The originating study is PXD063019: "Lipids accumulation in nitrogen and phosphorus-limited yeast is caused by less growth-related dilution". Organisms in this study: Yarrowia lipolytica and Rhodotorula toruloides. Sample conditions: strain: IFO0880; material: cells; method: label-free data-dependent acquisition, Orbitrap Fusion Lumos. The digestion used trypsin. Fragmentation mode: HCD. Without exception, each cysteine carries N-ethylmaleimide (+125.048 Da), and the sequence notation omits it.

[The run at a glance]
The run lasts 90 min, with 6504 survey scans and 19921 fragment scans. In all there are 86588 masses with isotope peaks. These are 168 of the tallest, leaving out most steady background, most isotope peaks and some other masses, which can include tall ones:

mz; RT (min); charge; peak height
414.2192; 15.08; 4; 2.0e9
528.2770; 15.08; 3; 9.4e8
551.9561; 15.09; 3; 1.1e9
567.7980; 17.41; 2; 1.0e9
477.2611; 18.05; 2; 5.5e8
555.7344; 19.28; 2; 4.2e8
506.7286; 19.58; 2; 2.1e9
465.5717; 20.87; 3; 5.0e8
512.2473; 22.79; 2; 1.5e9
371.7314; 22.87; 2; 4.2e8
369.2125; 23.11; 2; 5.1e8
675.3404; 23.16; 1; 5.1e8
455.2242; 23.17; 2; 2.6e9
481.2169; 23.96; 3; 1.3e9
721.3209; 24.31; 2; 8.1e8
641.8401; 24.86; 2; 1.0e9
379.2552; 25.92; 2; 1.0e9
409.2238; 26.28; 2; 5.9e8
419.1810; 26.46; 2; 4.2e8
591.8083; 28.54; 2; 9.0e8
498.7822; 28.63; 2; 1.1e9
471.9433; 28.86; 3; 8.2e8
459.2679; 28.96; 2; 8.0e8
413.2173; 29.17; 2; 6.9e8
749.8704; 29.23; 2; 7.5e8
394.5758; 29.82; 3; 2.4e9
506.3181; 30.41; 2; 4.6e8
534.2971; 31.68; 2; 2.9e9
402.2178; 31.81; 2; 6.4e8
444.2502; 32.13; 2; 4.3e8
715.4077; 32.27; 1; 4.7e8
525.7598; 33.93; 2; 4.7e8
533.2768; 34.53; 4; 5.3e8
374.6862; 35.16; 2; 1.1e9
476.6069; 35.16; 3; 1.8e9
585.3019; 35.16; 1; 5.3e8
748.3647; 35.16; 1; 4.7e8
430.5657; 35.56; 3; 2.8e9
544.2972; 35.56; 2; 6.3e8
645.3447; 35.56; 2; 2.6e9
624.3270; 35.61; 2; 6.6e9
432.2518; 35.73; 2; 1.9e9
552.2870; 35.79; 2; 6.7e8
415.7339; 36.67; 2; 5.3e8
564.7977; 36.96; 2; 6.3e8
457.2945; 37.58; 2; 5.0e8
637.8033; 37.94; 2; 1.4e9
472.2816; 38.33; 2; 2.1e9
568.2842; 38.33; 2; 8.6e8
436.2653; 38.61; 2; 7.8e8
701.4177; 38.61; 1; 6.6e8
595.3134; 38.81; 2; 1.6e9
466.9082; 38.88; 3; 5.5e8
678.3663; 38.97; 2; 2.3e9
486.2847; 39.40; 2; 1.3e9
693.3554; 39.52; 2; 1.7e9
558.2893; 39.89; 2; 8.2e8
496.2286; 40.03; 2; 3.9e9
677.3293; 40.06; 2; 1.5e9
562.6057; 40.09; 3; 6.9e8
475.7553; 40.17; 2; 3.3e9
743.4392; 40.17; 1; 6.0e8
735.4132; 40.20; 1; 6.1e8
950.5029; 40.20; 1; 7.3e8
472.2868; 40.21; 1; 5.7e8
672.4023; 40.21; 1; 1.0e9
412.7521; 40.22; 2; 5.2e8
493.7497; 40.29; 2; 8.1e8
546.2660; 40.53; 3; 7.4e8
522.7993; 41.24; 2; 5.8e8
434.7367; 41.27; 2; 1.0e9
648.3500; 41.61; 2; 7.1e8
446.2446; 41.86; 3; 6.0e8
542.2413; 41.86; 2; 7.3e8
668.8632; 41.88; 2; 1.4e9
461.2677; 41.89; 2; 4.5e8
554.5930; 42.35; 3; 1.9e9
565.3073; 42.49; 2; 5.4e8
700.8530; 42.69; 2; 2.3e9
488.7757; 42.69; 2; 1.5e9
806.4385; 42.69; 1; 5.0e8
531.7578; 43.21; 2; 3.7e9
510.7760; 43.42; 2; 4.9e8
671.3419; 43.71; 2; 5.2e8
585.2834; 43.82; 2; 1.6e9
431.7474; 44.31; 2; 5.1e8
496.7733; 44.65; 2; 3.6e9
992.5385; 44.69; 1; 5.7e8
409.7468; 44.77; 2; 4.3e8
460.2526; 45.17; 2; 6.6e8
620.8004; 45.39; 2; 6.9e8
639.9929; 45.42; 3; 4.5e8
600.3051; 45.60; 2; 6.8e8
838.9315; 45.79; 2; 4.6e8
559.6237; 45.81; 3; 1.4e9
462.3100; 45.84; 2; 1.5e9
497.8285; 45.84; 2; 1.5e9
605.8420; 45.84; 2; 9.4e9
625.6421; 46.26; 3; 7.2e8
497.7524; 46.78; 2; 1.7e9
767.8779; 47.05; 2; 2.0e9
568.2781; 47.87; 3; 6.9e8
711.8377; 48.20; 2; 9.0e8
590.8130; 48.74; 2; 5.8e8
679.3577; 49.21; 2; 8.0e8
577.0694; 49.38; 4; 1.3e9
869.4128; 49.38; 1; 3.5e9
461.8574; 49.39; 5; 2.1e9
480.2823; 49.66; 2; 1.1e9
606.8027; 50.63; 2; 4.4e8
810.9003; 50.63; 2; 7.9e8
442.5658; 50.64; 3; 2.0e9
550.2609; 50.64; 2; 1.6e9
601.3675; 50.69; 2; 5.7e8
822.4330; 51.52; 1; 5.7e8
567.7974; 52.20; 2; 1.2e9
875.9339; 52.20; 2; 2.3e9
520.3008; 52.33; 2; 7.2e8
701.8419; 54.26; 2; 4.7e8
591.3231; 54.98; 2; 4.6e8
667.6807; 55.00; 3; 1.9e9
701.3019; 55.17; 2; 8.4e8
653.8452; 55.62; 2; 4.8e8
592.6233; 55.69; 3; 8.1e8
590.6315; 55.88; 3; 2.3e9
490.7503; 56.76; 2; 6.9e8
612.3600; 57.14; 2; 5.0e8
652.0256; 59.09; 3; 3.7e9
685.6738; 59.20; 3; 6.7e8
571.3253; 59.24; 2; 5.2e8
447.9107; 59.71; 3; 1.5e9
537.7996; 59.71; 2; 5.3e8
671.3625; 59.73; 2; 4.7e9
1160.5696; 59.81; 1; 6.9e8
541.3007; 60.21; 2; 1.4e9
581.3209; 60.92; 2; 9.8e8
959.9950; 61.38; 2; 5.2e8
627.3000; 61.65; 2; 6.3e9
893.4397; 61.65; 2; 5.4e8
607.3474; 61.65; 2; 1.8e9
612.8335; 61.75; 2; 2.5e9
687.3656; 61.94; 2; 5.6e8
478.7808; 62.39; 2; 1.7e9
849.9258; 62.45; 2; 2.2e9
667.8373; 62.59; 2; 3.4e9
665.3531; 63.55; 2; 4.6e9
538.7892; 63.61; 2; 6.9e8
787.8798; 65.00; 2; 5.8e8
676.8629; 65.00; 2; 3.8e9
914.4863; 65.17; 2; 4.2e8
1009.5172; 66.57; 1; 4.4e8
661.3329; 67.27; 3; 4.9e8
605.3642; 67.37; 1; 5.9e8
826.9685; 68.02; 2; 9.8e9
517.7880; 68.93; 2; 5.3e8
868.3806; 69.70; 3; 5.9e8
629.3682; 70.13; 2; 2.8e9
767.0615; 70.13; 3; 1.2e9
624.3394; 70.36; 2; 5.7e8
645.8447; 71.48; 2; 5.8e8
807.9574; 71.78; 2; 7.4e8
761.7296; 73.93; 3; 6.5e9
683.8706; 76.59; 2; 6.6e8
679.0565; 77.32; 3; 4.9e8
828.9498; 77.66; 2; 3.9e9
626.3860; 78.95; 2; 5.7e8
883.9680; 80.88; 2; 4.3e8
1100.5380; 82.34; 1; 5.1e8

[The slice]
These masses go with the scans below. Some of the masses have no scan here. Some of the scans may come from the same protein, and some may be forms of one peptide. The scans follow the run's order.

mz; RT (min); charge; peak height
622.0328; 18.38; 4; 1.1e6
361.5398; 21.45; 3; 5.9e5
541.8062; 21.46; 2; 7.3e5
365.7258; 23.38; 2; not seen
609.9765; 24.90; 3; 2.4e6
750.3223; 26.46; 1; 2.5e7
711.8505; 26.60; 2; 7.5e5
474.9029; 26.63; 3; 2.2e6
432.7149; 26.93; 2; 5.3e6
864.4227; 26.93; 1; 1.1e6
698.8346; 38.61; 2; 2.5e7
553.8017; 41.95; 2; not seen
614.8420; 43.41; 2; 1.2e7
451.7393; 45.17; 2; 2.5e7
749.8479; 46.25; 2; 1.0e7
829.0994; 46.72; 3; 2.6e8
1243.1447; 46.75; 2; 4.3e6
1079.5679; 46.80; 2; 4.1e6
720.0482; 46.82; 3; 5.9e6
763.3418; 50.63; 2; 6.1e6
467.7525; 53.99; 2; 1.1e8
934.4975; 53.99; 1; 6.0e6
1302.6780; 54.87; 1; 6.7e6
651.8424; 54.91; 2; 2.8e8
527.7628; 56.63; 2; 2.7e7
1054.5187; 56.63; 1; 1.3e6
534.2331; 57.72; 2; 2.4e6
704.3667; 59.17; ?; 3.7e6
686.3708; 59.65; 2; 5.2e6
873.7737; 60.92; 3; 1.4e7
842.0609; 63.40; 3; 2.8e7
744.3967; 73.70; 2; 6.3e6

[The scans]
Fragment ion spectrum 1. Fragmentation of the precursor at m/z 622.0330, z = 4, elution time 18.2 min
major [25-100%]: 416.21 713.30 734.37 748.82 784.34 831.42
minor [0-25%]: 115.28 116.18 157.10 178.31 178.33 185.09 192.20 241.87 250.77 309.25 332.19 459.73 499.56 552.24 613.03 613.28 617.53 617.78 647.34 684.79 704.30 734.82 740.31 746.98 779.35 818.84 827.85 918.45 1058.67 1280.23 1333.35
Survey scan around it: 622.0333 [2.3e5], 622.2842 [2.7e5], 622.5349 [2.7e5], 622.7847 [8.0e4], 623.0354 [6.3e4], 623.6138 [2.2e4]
Explained peaks: no ion series assigned
Assignment: no confident match

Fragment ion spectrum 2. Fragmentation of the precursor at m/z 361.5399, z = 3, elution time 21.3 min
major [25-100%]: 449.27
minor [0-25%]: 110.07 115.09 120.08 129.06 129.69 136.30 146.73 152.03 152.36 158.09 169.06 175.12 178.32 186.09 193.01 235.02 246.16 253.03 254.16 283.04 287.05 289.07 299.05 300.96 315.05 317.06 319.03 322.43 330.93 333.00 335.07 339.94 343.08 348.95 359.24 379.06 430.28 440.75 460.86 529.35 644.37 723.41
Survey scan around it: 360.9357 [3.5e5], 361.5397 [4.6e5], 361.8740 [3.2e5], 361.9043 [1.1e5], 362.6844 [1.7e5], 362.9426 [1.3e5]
Explained peaks: 175.12 -> y1 +R | 246.16 -> y2 +A | 359.24 -> y3 +L | 430.28 -> y4 +A | 529.35 -> y5 +V | 644.37 -> y6 +D | 449.27 -> y8^2 +PR | 186.09 -> b2 +GQ | 440.75 -> y8-NH3^2 | 169.06 -> b2-NH3 | 158.09 -> a2 | 254.16 -> PR internal
Assignment: GQPRDVALAR [98%]
Source protein: arginine--tRNA ligase (FGENESH: predicted gene_12.5, A0A0K3CJX9)

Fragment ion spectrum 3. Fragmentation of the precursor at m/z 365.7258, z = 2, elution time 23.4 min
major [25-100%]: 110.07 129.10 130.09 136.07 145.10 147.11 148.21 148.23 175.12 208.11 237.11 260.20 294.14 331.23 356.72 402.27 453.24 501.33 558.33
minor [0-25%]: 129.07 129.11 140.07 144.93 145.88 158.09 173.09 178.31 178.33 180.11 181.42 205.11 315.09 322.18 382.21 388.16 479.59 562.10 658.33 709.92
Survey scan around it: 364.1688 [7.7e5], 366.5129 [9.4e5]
Explained peaks: no ion series assigned
Assignment: unknown

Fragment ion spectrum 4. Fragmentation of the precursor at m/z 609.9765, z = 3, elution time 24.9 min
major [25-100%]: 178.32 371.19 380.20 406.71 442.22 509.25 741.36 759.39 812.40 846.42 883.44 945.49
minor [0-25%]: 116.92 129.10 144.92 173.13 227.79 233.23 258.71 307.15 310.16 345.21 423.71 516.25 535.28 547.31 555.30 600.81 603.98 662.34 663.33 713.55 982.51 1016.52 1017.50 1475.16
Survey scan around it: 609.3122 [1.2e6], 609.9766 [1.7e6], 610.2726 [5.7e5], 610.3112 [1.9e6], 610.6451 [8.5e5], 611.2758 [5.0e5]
Explained peaks: 345.21 -> y3 +PTK | 547.31 -> y5 +TT | 662.34 -> y6 +D | 759.39 -> y7 +P | 380.20 -> y7^2 | 846.42 -> y8 +S | 423.71 -> y8^2 | 945.49 -> y9 +V | 1016.52 -> y10 +A | 516.25 -> b5 | 307.15 -> b6^2 +P | 741.36 -> b8 +AG | 371.19 -> b8^2 | 812.40 -> b9 +A | 406.71 -> b9^2 | 883.44 -> b10 +A | 442.22 -> b10^2 | 982.51 -> b11 +V | 535.28 -> b12^2 +S | 129.10 -> y1-H2O | 603.98 -> p-H2O^3
Assignment: RQSSGPAGAAVSPDTTPTK [99%]
Source protein: BY PROTMAP: gi|342319566|gb|EGU11513.1| Proteophosphoglycan ppg4 [Rhodotorula glutinis ATCC 204091] (FGENESH: predicted gene_6.22, A0A0K3CBW3)

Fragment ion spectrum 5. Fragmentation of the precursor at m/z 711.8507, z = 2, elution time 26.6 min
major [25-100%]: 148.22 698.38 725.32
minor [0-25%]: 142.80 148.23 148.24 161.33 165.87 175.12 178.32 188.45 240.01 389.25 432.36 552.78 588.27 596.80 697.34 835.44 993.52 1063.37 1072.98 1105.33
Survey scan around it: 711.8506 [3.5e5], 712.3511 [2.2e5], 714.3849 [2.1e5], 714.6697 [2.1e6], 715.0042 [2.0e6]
Explained peaks: 175.12 -> y1 +R | 389.25 -> y3 +LT | 698.38 -> y6 +PPD | 835.44 -> y7 +H | 993.52 -> y9 +SA | 596.80 -> y11^2 +AQ | 588.27 -> b6 | 725.32 -> b7 +H | 552.78 -> y10-NH3^2
Assignment: TEAQSAHPPDLTR [99%]
Source protein: Dopey, N-terminal-domain containing protein (FGENESH: predicted gene_2.245, A0A0K3C9K5)

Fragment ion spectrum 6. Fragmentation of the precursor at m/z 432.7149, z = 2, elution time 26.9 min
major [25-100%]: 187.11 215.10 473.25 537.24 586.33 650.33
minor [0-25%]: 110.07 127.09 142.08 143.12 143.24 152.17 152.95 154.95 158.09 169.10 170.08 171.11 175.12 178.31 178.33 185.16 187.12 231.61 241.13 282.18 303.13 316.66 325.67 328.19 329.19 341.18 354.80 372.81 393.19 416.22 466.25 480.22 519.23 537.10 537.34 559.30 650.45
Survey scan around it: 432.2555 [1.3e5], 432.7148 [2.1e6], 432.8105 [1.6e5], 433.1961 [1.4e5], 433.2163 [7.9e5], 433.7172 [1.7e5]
Explained peaks: 175.12 -> y1 +R | 393.19 -> y3 +AM[Oxidation] | 480.22 -> y4 +S | 537.24 -> y5 +G | 650.33 -> y6 +L | 325.67 -> y6^2 | 215.10 -> b2 +DV | 328.19 -> b3 +L | 158.09 -> y1-NH3 | 329.19 -> y3-CH4SO | 416.22 -> y4-CH4SO | 231.61 -> y4-H2O^2 | 473.25 -> y5-CH4SO | 519.23 -> y5-H2O | 586.33 -> y6-CH4SO | 316.66 -> y6-H2O^2 | 187.11 -> a2 | 143.12 -> LG-CO internal | 171.11 -> LG internal
Assignment: DVLGSAM[Oxidation]R [99%]
Source protein: arginine--tRNA ligase (FGENESH: predicted gene_12.5, A0A0K3CJX9)

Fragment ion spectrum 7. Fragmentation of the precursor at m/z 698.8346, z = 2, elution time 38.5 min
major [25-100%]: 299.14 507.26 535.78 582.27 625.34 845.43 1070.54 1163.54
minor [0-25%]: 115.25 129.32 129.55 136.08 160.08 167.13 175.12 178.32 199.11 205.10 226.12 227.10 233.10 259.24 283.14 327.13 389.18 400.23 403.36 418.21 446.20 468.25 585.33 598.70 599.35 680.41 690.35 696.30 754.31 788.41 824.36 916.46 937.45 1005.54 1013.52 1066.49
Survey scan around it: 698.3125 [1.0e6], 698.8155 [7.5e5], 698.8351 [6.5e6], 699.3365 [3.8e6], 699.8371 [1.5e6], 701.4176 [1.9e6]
Explained peaks: 175.12 -> y1 +R | 400.23 -> y4 +PGA | 625.34 -> y6 +PQ | 788.41 -> y7 +Y | 845.43 -> y8 +G | 916.46 -> y9 +A | 1013.52 -> y10 +P | 507.26 -> y10^2 | 1070.54 -> y11 +G | 535.78 -> y11^2 | 327.13 -> b2 +YY | 754.31 -> b7-H2O | 299.14 -> a2 | 226.12 -> PQ internal | 283.14 -> QPG internal | 389.18 -> YPQ internal | 446.20 -> GYPQ internal | 136.08 -> immonium Y
Assignment: YYGPAGYPQPGAR [99%]
Source protein: Polyadenylate-binding protein (RHTO0S_27e01376g, A0A061BHS4)

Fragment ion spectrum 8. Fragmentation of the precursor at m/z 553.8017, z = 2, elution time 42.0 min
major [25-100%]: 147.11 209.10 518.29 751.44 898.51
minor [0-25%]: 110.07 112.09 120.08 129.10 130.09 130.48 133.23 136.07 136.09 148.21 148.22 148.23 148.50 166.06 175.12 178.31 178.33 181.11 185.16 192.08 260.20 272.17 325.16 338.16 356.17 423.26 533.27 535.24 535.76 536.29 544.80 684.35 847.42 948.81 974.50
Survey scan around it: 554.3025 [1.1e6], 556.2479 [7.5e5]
Explained peaks: 147.11 -> y1 +K | 260.20 -> y2 +I | 423.26 -> y3 +Y | 751.44 -> y6 +TNL | 898.51 -> y7 +F | 518.29 -> y8^2 +H | 209.10 -> b2 +AH | 356.17 -> b3 +F | 684.35 -> b6 +TNL | 847.42 -> b7 +Y | 129.10 -> y1-H2O | 130.09 -> y1-NH3 | 338.16 -> b3-H2O | 181.11 -> a2 | 544.80 -> p-H2O^2 | 110.07 -> immonium H | 120.08 -> immonium F | 136.07 -> immonium Y
Assignment: AHFTNLYIK [99%]
Source protein: Polyadenylate-binding protein (RHTO0S_27e01376g, A0A061BHS4)

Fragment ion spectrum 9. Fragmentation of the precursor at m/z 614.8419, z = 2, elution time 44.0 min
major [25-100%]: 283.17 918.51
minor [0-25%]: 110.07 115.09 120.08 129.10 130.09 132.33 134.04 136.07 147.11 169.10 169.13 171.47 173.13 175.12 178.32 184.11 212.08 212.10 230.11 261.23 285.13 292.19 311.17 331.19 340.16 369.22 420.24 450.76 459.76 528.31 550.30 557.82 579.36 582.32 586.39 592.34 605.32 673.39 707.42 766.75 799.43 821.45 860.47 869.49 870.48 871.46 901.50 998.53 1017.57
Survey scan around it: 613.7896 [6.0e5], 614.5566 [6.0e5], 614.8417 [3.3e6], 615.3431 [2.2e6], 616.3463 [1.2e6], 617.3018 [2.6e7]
Explained peaks: 175.12 -> y1 +R | 369.22 -> y3 +PP | 579.36 -> y5 +PI | 707.42 -> y7 +GA | 918.51 -> y9 +PN | 459.76 -> y9^2 | 1017.57 -> y10 +V | 557.82 -> y11^2 +P | 212.10 -> b3 +GGP | 311.17 -> b4 +V | 901.50 -> y9-NH3 | 184.11 -> a3 | 283.17 -> a4 | 169.10 -> AP internal | 340.16 -> PNGA internal | 550.30 -> PNGAPI internal
Assignment: GGPVPNGAPIPPR [99%]
Source protein: Polyadenylate-binding protein (RHTO0S_27e01376g, A0A061BHS4)

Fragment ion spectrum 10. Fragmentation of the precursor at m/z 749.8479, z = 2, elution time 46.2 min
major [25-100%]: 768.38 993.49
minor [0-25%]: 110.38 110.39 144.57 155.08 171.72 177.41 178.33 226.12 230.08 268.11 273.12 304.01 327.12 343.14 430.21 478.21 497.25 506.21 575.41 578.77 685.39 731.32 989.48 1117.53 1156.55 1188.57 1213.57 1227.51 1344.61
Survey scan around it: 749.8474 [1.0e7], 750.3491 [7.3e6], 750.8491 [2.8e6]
Explained peaks: 768.38 -> y8 | 993.49 -> y10 +PQ | 497.25 -> y10^2 | 1156.55 -> y11 +Y | 578.77 -> y11^2 | 1213.57 -> y12 +G | 1344.61 -> y13 +M | 155.08 -> b2 +GP | 343.14 -> b4 +MG | 506.21 -> b5 +Y | 731.32 -> b7 +PQ | 268.11 -> b3-H2O | 478.21 -> a5 | 226.12 -> PQ internal
Assignment: GPMGYPQPGPGGMPR [90%]
Source protein: Polyadenylate-binding protein (RHTO0S_27e01376g, A0A061BHS4)

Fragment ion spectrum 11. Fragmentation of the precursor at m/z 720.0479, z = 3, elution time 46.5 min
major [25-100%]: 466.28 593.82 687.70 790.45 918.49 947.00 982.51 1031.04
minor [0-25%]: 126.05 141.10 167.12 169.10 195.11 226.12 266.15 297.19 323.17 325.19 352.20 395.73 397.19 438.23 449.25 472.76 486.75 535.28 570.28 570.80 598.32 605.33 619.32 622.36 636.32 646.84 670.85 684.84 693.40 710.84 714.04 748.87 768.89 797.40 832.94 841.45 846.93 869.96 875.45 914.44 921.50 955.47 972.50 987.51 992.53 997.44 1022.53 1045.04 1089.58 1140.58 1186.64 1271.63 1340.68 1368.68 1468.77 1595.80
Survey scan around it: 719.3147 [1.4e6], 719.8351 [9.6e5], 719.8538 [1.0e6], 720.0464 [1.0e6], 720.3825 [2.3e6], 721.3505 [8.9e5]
Explained peaks: 466.28 -> y4 | 622.36 -> y6 +GV | 693.40 -> y7 +A | 790.45 -> y8 +P | 395.73 -> y8^2 | 921.50 -> y9 +M | 992.53 -> y10 +A | 1089.58 -> y11 +P | 1186.64 -> y12 +P | 593.82 -> y12^2 | 1468.77 -> y15 +PGQ | 841.45 -> y17^2 +GR | 869.96 -> y18^2 +G | 918.49 -> y19^2 +P | 947.00 -> y20^2 +G | 982.51 -> y21^2 +A | 1031.04 -> y22^2 +P | 687.70 -> y22^3 | 195.11 -> b2 +PP | 266.15 -> b3 +A | 323.17 -> b4 +G | 972.50 -> b11 | 486.75 -> b11^2 | 535.28 -> b12^2 +P | 619.32 -> b14^2 +PA | 1368.68 -> b15 +M | 684.84 -> b15^2 | 768.89 -> b17^2 +PA | 797.40 -> b18^2 +G | 846.93 -> b19^2 +V | 352.20 -> y3-NH3 | 449.25 -> y4-NH3 | 832.94 -> y17-NH3^2 | 1022.53 -> y22-NH3^2 | 955.47 -> b11-NH3 | 167.12 -> a2 | 1340.68 -> a15 | 714.04 -> p-H2O^3 | 141.10 -> PA-CO internal | 169.10 -> PA internal | 226.12 -> QP internal | 325.19 -> PAGV internal | 397.19 -> PPAM internal
Assignment: PPAGPGGRPGQPPAMPAGVPPPR [99%]
Source protein: Polyadenylate-binding protein (RHTO0S_27e01376g, A0A061BHS4)

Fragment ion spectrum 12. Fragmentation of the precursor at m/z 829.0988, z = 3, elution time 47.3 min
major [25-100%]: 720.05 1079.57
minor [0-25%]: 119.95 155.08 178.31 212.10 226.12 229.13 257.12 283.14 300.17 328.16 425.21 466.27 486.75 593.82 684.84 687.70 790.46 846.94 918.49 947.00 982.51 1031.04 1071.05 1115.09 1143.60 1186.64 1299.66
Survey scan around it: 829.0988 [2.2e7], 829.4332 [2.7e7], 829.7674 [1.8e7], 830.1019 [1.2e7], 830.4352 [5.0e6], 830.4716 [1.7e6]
Relative to scan 11, the neutral mass is about 327.15 Da heavier. The peaks in common include scan 11's y4, y8, y12, y12^2, y19^2, y20^2, y21^2 and y22^2. Moved by the same mass: that scan's b11 to 1299.66 (b16 here).
Explained peaks: 466.27 -> y4 | 790.46 -> y8 | 1186.64 -> y12 | 593.82 -> y12^2 | 918.49 -> y19^2 | 947.00 -> y20^2 +G | 982.51 -> y21^2 +A | 1031.04 -> y22^2 +P | 1079.57 -> y23^2 +P | 1115.09 -> y24^2 +A | 1143.60 -> y25^2 +G | 257.12 -> b4 | 328.16 -> b5 +A | 425.21 -> b6 +P | 1299.66 -> b16 | 1071.05 -> y23-NH3^2 | 229.13 -> a4 | 300.17 -> a5 | 155.08 -> GP internal | 212.10 -> GPG internal | 226.12 -> QP internal | 283.14 -> PGQ internal
Assignment: GAAGAPPAGPGGRPGQPPAMPAGVPPPR [90%]
Source protein: Polyadenylate-binding protein (RHTO0S_27e01376g, A0A061BHS4)

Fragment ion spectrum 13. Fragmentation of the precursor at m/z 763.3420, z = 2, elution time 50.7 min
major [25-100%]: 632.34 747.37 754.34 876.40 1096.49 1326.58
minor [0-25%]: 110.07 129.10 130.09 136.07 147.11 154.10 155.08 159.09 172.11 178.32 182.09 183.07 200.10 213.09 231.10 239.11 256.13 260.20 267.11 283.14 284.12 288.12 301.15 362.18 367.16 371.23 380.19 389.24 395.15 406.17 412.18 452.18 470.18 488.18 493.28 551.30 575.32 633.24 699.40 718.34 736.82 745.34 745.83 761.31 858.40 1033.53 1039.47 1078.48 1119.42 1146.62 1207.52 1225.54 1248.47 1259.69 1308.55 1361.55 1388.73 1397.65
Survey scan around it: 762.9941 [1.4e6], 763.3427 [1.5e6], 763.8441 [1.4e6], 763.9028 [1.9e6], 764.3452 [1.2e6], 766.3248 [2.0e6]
Explained peaks: 147.11 -> y1 +K | 260.20 -> y2 +L | 389.24 -> y3 +E | 575.32 -> y4 +W | 632.34 -> y5 +G | 747.37 -> y6 +D | 876.40 -> y7 +E | 1039.47 -> y8 +Y | 1096.49 -> y9 +G | 1225.54 -> y10 +E | 1326.58 -> y11 +T | 200.10 -> b2 +QA | 301.15 -> b3 +T | 129.10 -> y1-H2O | 130.09 -> y1-NH3 | 371.23 -> y3-H2O | 858.40 -> y7-H2O | 1078.48 -> y9-H2O | 1207.52 -> y10-H2O | 182.09 -> b2-H2O | 183.07 -> b2-NH3 | 283.14 -> b3-H2O | 284.12 -> b3-NH3 | 412.18 -> b4-H2O | 470.18 -> b5-NH3 | 633.24 -> b6-NH3 | 761.31 -> b7-H2O | 1119.42 -> b10-H2O | 1248.47 -> b11-H2O | 1361.55 -> b12-H2O | 172.11 -> a2 | 754.34 -> p-H2O^2 | 213.09 -> TE-H2O internal | 231.10 -> TE internal | 288.12 -> TEG internal | 488.18 -> EDGW internal | 136.07 -> immonium Y | 159.09 -> immonium W
Assignment: QATEGYEDGWELK [99%]
Source protein: NADH-ubiquinone oxidoreductase 9.5 kDa subunit (AAT19DRAFT_16582, A0A2T0A3R6)
Likely interfering peptide: HELISAQSDLSGLR/2 at m/z 763.40, with 267.11 -> b2 | 380.19 -> b3 | 493.28 -> b4 | 1033.53 -> y10 | 1146.62 -> y11 | 1259.69 -> y12 | 1388.73 -> y13

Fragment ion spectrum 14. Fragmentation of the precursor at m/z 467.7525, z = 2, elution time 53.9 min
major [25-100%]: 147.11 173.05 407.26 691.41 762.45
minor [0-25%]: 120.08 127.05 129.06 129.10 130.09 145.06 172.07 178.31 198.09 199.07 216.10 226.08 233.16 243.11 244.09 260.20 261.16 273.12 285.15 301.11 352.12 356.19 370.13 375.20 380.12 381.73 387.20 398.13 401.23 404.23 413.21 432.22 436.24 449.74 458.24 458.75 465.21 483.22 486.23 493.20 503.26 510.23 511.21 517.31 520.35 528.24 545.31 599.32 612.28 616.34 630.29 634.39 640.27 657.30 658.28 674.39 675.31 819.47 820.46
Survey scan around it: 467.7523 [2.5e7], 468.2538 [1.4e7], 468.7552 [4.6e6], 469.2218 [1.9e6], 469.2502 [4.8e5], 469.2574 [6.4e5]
Explained peaks: 147.11 -> y1 +K | 260.20 -> y2 +I | 407.26 -> y3 +F | 520.35 -> y4 +I | 634.39 -> y5 +N | 691.41 -> y6 +G | 762.45 -> y7 +A | 381.73 -> y7^2 | 819.47 -> y8 +G | 173.05 -> b2 +N[Deamidated]G | 244.09 -> b3 +A | 301.11 -> b4 +G | 528.24 -> b6 +NI | 675.31 -> b7 +F | 129.10 -> y1-H2O | 130.09 -> y1-NH3 | 674.39 -> y6-NH3 | 226.08 -> b3-H2O | 398.13 -> b5-NH3 | 510.23 -> b6-H2O | 511.21 -> b6-NH3 | 657.30 -> b7-H2O | 658.28 -> b7-NH3 | 145.06 -> a2 | 216.10 -> a3 | 273.12 -> a4 | 458.75 -> p-H2O^2 | 129.06 -> GA internal | 172.07 -> GN internal | 233.16 -> IF-CO internal | 243.11 -> AGN internal | 261.16 -> IF internal | 285.15 -> GNI internal | 356.19 -> AGNI internal | 375.20 -> NIF internal | 432.22 -> GNIF internal | 120.08 -> immonium F
Assignment: N[Deamidated]GAGNIFIK [98%]
Source protein: Polyadenylate-binding protein (RHTO0S_27e01376g, A0A061BHS4)

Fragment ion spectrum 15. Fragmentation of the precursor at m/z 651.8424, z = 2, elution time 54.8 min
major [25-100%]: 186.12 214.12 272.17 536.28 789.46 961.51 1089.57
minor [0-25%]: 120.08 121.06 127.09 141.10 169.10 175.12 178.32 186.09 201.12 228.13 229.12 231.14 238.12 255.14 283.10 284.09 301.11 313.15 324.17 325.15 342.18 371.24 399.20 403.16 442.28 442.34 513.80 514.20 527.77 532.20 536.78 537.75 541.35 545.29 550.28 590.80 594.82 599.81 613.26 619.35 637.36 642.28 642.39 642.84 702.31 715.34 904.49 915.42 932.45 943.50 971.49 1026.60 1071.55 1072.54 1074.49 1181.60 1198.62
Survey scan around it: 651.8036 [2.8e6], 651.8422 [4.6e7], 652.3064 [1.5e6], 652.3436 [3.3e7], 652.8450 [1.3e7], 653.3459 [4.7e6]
Explained peaks: 175.12 -> y1 +R | 272.17 -> y2 +P | 371.24 -> y3 +V | 442.28 -> y4 +A | 541.35 -> y5 +V | 642.39 -> y6 +T | 789.46 -> y7 +F | 904.49 -> y8 +D | 961.51 -> y9 +G | 1089.57 -> y10 +Q | 545.29 -> y10^2 | 594.82 -> y11^2 +V | 214.12 -> b2 +NV | 342.18 -> b3 +Q | 399.20 -> b4 +G | 932.45 -> b9 | 255.14 -> y2-NH3 | 943.50 -> y9-H2O | 1071.55 -> y10-H2O | 1072.54 -> y10-NH3 | 536.28 -> y10-H2O^2 | 536.78 -> y10-NH3^2 | 324.17 -> b3-H2O | 325.15 -> b3-NH3 | 915.42 -> b9-NH3 | 186.12 -> a2 | 642.84 -> p-H2O^2 | 186.09 -> QG internal | 201.12 -> TV internal | 228.13 -> VQ internal | 301.11 -> QGD internal | 120.08 -> immonium F
Assignment: NVQGDFTVAVPR [99%]
Source protein: arginine--tRNA ligase (FGENESH: predicted gene_12.5, A0A0K3CJX9)

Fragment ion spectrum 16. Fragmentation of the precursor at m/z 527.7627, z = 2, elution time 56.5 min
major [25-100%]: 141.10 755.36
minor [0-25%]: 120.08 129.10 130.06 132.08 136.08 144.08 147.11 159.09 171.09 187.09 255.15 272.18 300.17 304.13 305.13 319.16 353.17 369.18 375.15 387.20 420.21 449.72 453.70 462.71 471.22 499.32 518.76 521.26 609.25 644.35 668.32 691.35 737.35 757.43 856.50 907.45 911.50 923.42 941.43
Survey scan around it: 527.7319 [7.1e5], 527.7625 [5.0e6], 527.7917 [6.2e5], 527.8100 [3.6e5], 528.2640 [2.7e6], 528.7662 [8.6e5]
Explained peaks: 147.11 -> y1 +K | 319.16 -> y3 +GD | 420.21 -> y4 +T | 521.26 -> y5 +T | 668.32 -> y6 +F | 755.36 -> y7 +S | 941.43 -> y8 +W | 471.22 -> y8^2 | 300.17 -> b2 +LW | 387.20 -> b3 +S | 129.10 -> y1-H2O | 737.35 -> y7-H2O | 369.18 -> y7-H2O^2 | 923.42 -> y8-H2O | 462.71 -> y8-NH3^2 | 272.18 -> a2 | 518.76 -> p-H2O^2 | 375.15 -> TTGD internal | 120.08 -> immonium F | 159.09 -> immonium W
Assignment: LWSFTTGDK [99%]
Source protein: FAD dependent oxidoreductase (AAT19DRAFT_10991, A0A2S9ZYL6)

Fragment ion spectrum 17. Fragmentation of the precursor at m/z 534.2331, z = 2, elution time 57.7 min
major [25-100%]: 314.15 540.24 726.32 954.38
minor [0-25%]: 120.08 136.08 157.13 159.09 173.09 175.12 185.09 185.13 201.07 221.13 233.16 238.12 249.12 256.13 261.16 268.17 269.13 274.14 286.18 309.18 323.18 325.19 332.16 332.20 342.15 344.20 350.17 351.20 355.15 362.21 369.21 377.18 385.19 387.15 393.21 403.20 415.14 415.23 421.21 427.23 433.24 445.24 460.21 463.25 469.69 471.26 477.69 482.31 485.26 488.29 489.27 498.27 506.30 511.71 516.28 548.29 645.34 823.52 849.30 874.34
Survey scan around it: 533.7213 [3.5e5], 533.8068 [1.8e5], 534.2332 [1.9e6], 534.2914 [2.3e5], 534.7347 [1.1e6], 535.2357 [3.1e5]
Explained peaks: 175.12 -> y1 +R | 377.18 -> y3 +SD | 540.24 -> y4 +Y | 726.32 -> y5 +W | 954.38 -> y6 +C | 477.69 -> y6^2 | 342.15 -> b2 +LC | 355.15 -> y5-NH3^2 | 314.15 -> a2 | 387.15 -> CW-CO internal | 415.14 -> CW internal | 136.08 -> immonium Y | 159.09 -> immonium W
Assignment: LCWYSDR [99%]
Source protein: FAD dependent oxidoreductase (AAT19DRAFT_10991, A0A2S9ZYL6)

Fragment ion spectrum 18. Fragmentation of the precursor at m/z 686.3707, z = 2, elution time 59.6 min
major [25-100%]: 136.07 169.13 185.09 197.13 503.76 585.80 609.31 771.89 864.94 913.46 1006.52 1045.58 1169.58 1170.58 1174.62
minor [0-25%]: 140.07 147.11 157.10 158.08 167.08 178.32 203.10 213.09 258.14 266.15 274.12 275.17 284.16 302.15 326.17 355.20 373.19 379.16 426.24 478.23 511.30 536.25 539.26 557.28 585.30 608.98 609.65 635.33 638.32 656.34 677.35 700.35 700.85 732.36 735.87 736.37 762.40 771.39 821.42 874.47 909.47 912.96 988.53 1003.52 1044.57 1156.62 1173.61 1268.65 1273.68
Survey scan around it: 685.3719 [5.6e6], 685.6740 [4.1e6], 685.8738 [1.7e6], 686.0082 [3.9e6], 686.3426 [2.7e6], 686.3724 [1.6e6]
Explained peaks: no ion series assigned
Assignment: unknown

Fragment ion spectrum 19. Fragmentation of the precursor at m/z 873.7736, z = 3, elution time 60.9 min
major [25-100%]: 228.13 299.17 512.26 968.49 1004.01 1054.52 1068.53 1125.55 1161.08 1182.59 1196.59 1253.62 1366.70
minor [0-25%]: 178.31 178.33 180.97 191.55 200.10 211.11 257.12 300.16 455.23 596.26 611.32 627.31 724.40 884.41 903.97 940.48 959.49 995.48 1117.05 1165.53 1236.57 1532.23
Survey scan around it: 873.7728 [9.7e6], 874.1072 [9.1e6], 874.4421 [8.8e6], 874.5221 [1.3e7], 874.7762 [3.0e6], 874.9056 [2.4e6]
Explained peaks: 455.23 -> y4 | 512.26 -> y5 +G | 611.32 -> y6 +V | 724.40 -> y7 +L | 940.48 -> y9 +SE | 1054.52 -> y10 +N | 1182.59 -> y11 +Q | 627.31 -> y12^2 +A | 903.97 -> y17^2 | 968.49 -> y18^2 +E | 1004.01 -> y19^2 +A | 1068.53 -> y20^2 +E | 1125.55 -> y21^2 +N | 1161.08 -> y22^2 +A | 1196.59 -> y23^2 +A | 228.13 -> b2 +LN | 299.17 -> b3 +A | 884.41 -> b9 | 1253.62 -> b12 +QQL | 1366.70 -> b13 +I | 959.49 -> y18-H2O^2 | 1117.05 -> y21-NH3^2 | 211.11 -> b2-NH3 | 596.26 -> b6-NH3 | 1236.57 -> b12-NH3 | 200.10 -> AQ internal | 257.12 -> QQ internal
Assignment: LNAANEAEAQQLIAQNSELVGHGNK [99%]
Source protein: Uncharacterized protein (FGENESH: predicted gene_6.506, A0A0K3CFI2)

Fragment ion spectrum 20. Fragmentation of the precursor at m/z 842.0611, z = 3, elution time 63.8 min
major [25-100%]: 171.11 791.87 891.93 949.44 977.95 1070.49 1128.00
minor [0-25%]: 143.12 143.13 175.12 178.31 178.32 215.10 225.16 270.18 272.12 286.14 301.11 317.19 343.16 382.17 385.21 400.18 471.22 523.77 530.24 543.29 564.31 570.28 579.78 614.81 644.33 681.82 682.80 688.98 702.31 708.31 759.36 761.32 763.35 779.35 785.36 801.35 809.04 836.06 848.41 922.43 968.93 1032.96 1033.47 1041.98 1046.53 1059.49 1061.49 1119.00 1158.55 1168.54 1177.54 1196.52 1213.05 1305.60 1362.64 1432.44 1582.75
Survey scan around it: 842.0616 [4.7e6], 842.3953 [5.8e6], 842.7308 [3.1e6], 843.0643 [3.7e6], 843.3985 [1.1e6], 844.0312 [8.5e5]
Explained peaks: 175.12 -> y1 +R | 317.19 -> y3 +AA | 543.29 -> y5 +PE | 644.33 -> y6 +T | 759.36 -> y7 +D | 922.43 -> y8 +Y | 1059.49 -> y9 +H | 530.24 -> y9^2 | 1158.55 -> y10 +V | 579.78 -> y10^2 | 1362.64 -> y12 +GF | 681.82 -> y12^2 | 763.35 -> y13^2 +Y | 791.87 -> y14^2 +G | 848.41 -> y15^2 +L | 891.93 -> y16^2 +S | 949.44 -> y17^2 +N[Deamidated] | 977.95 -> y18^2 +G | 1041.98 -> y19^2 +Q | 1070.49 -> y20^2 +G | 1128.00 -> y21^2 +D | 1177.54 -> y22^2 +V | 785.36 -> y22^3 | 1213.05 -> y23^2 +A | 809.04 -> y23^3 | 171.11 -> b2 +VA | 270.18 -> b3 +V | 385.21 -> b4 +D | 570.28 -> b6 +GQ | 1033.47 -> y19-NH3^2 | 1061.49 -> y20-H2O^2 | 1119.00 -> y21-H2O^2 | 1168.54 -> y22-H2O^2 | 143.12 -> a2 | 836.06 -> p-H2O^3 | 215.10 -> VD internal | 272.12 -> VDG internal | 286.14 -> AVD internal | 301.11 -> DGQ internal | 343.16 -> AVDG internal | 400.18 -> VDGQ internal
Assignment: VAVDGQGN[Deamidated]SLGYGFVHYDTPEAAR [99%]
Source protein: Polyadenylate-binding protein (RHTO0S_27e01376g, A0A061BHS4)

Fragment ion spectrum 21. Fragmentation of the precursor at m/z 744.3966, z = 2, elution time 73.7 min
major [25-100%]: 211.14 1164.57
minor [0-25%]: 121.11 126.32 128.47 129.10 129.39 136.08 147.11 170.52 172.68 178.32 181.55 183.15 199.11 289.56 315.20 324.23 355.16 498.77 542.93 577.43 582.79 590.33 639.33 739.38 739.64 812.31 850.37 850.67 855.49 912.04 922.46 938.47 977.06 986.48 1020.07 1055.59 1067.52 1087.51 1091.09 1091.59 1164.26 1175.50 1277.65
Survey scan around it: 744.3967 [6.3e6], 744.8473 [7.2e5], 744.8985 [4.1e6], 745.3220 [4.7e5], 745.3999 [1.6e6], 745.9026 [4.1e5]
Explained peaks: 147.11 -> y1 +K | 315.20 -> y3 +PA | 590.33 -> y6 +GFA | 938.47 -> y10 | 1067.52 -> y11 +E | 1164.57 -> y12 +P | 582.79 -> y12^2 | 1277.65 -> y13 +L | 639.33 -> y13^2 | 211.14 -> b2 +PL | 324.23 -> b3 +L | 129.10 -> y1-H2O | 183.15 -> a2
Assignment: PLLPEGGSFGFAPAK [90%]

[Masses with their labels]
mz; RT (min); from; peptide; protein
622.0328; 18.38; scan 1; unassigned; -
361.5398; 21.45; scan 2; GQPRDVALAR; arginine--tRNA ligase (A0A0K3CJX9)
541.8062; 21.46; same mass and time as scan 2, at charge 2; GQPRDVALAR; arginine--tRNA ligase (A0A0K3CJX9)
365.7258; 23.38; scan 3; unassigned; -
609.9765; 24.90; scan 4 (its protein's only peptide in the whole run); RQSSGPAGAAVSPDTTPTK; BY PROTMAP: gi|342319566|gb|EGU11513.1| Proteophosphoglycan ppg4 [Rhodotorula glutinis ATCC 204091] (A0A0K3CBW3) (rests on one peptide)
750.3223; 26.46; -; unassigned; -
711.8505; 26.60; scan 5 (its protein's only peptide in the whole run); TEAQSAHPPDLTR; Dopey, N-terminal-domain containing protein (A0A0K3C9K5) (rests on one peptide)
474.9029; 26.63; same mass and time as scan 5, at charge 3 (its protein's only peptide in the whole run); TEAQSAHPPDLTR; Dopey, N-terminal-domain containing protein (A0A0K3C9K5) (rests on one peptide)
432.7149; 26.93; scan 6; DVLGSAM[Oxidation]R; arginine--tRNA ligase (A0A0K3CJX9)
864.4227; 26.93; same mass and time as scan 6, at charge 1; DVLGSAM[Oxidation]R; arginine--tRNA ligase (A0A0K3CJX9)
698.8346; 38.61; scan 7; YYGPAGYPQPGAR; Polyadenylate-binding protein (A0A061BHS4)
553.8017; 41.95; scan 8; AHFTNLYIK; Polyadenylate-binding protein (A0A061BHS4)
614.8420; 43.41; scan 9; GGPVPNGAPIPPR; Polyadenylate-binding protein (A0A061BHS4)
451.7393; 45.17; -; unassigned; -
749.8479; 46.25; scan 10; GPMGYPQPGPGGMPR; Polyadenylate-binding protein (A0A061BHS4)
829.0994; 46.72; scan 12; GAAGAPPAGPGGRPGQPPAMPAGVPPPR; Polyadenylate-binding protein (A0A061BHS4)
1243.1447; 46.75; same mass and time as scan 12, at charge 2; GAAGAPPAGPGGRPGQPPAMPAGVPPPR; Polyadenylate-binding protein (A0A061BHS4)
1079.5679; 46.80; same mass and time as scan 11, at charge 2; PPAGPGGRPGQPPAMPAGVPPPR; Polyadenylate-binding protein (A0A061BHS4)
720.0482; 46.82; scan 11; PPAGPGGRPGQPPAMPAGVPPPR; Polyadenylate-binding protein (A0A061BHS4)
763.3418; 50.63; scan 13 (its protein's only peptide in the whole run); QATEGYEDGWELK; NADH-ubiquinone oxidoreductase 9.5 kDa subunit (A0A2T0A3R6) (rests on one peptide)
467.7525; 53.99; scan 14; N[Deamidated]GAGNIFIK; Polyadenylate-binding protein (A0A061BHS4)
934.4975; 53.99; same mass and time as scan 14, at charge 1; N[Deamidated]GAGNIFIK; Polyadenylate-binding protein (A0A061BHS4)
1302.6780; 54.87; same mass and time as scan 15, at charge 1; NVQGDFTVAVPR; arginine--tRNA ligase (A0A0K3CJX9)
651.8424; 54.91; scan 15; NVQGDFTVAVPR; arginine--tRNA ligase (A0A0K3CJX9)
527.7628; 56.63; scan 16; LWSFTTGDK; FAD dependent oxidoreductase (A0A2S9ZYL6)
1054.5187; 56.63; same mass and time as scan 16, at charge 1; LWSFTTGDK; FAD dependent oxidoreductase (A0A2S9ZYL6)
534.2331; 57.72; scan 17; LCWYSDR; FAD dependent oxidoreductase (A0A2S9ZYL6)
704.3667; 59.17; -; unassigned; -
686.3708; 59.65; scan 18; unassigned; -
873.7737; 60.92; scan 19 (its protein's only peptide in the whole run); LNAANEAEAQQLIAQNSELVGHGNK; Uncharacterized protein (A0A0K3CFI2) (rests on one peptide)
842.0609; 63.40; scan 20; VAVDGQGN[Deamidated]SLGYGFVHYDTPEAAR; Polyadenylate-binding protein (A0A061BHS4)
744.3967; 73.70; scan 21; PLLPEGGSFGFAPAK; -

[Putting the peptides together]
- Scans 2, 6 and 15: 3 peptides of arginine--tRNA ligase (FGENESH: predicted gene_12.5, A0A0K3CJX9). These scans cover residues 61-72, 600-609 and 618-625 of its 635 residues.
- Scans 7, 8, 9, 10, 11, 12, 14 and 20: 8 peptides of Polyadenylate-binding protein (RHTO0S_27e01376g, A0A061BHS4). These scans cover residues 159-167, 193-216, 252-260, 476-503 and 540-580 of its 716 residues.
- Scans 16 and 17: 2 peptides of FAD dependent oxidoreductase (AAT19DRAFT_10991, A0A2S9ZYL6). These scans cover residues 330-336 and 409-417 of its 454 residues.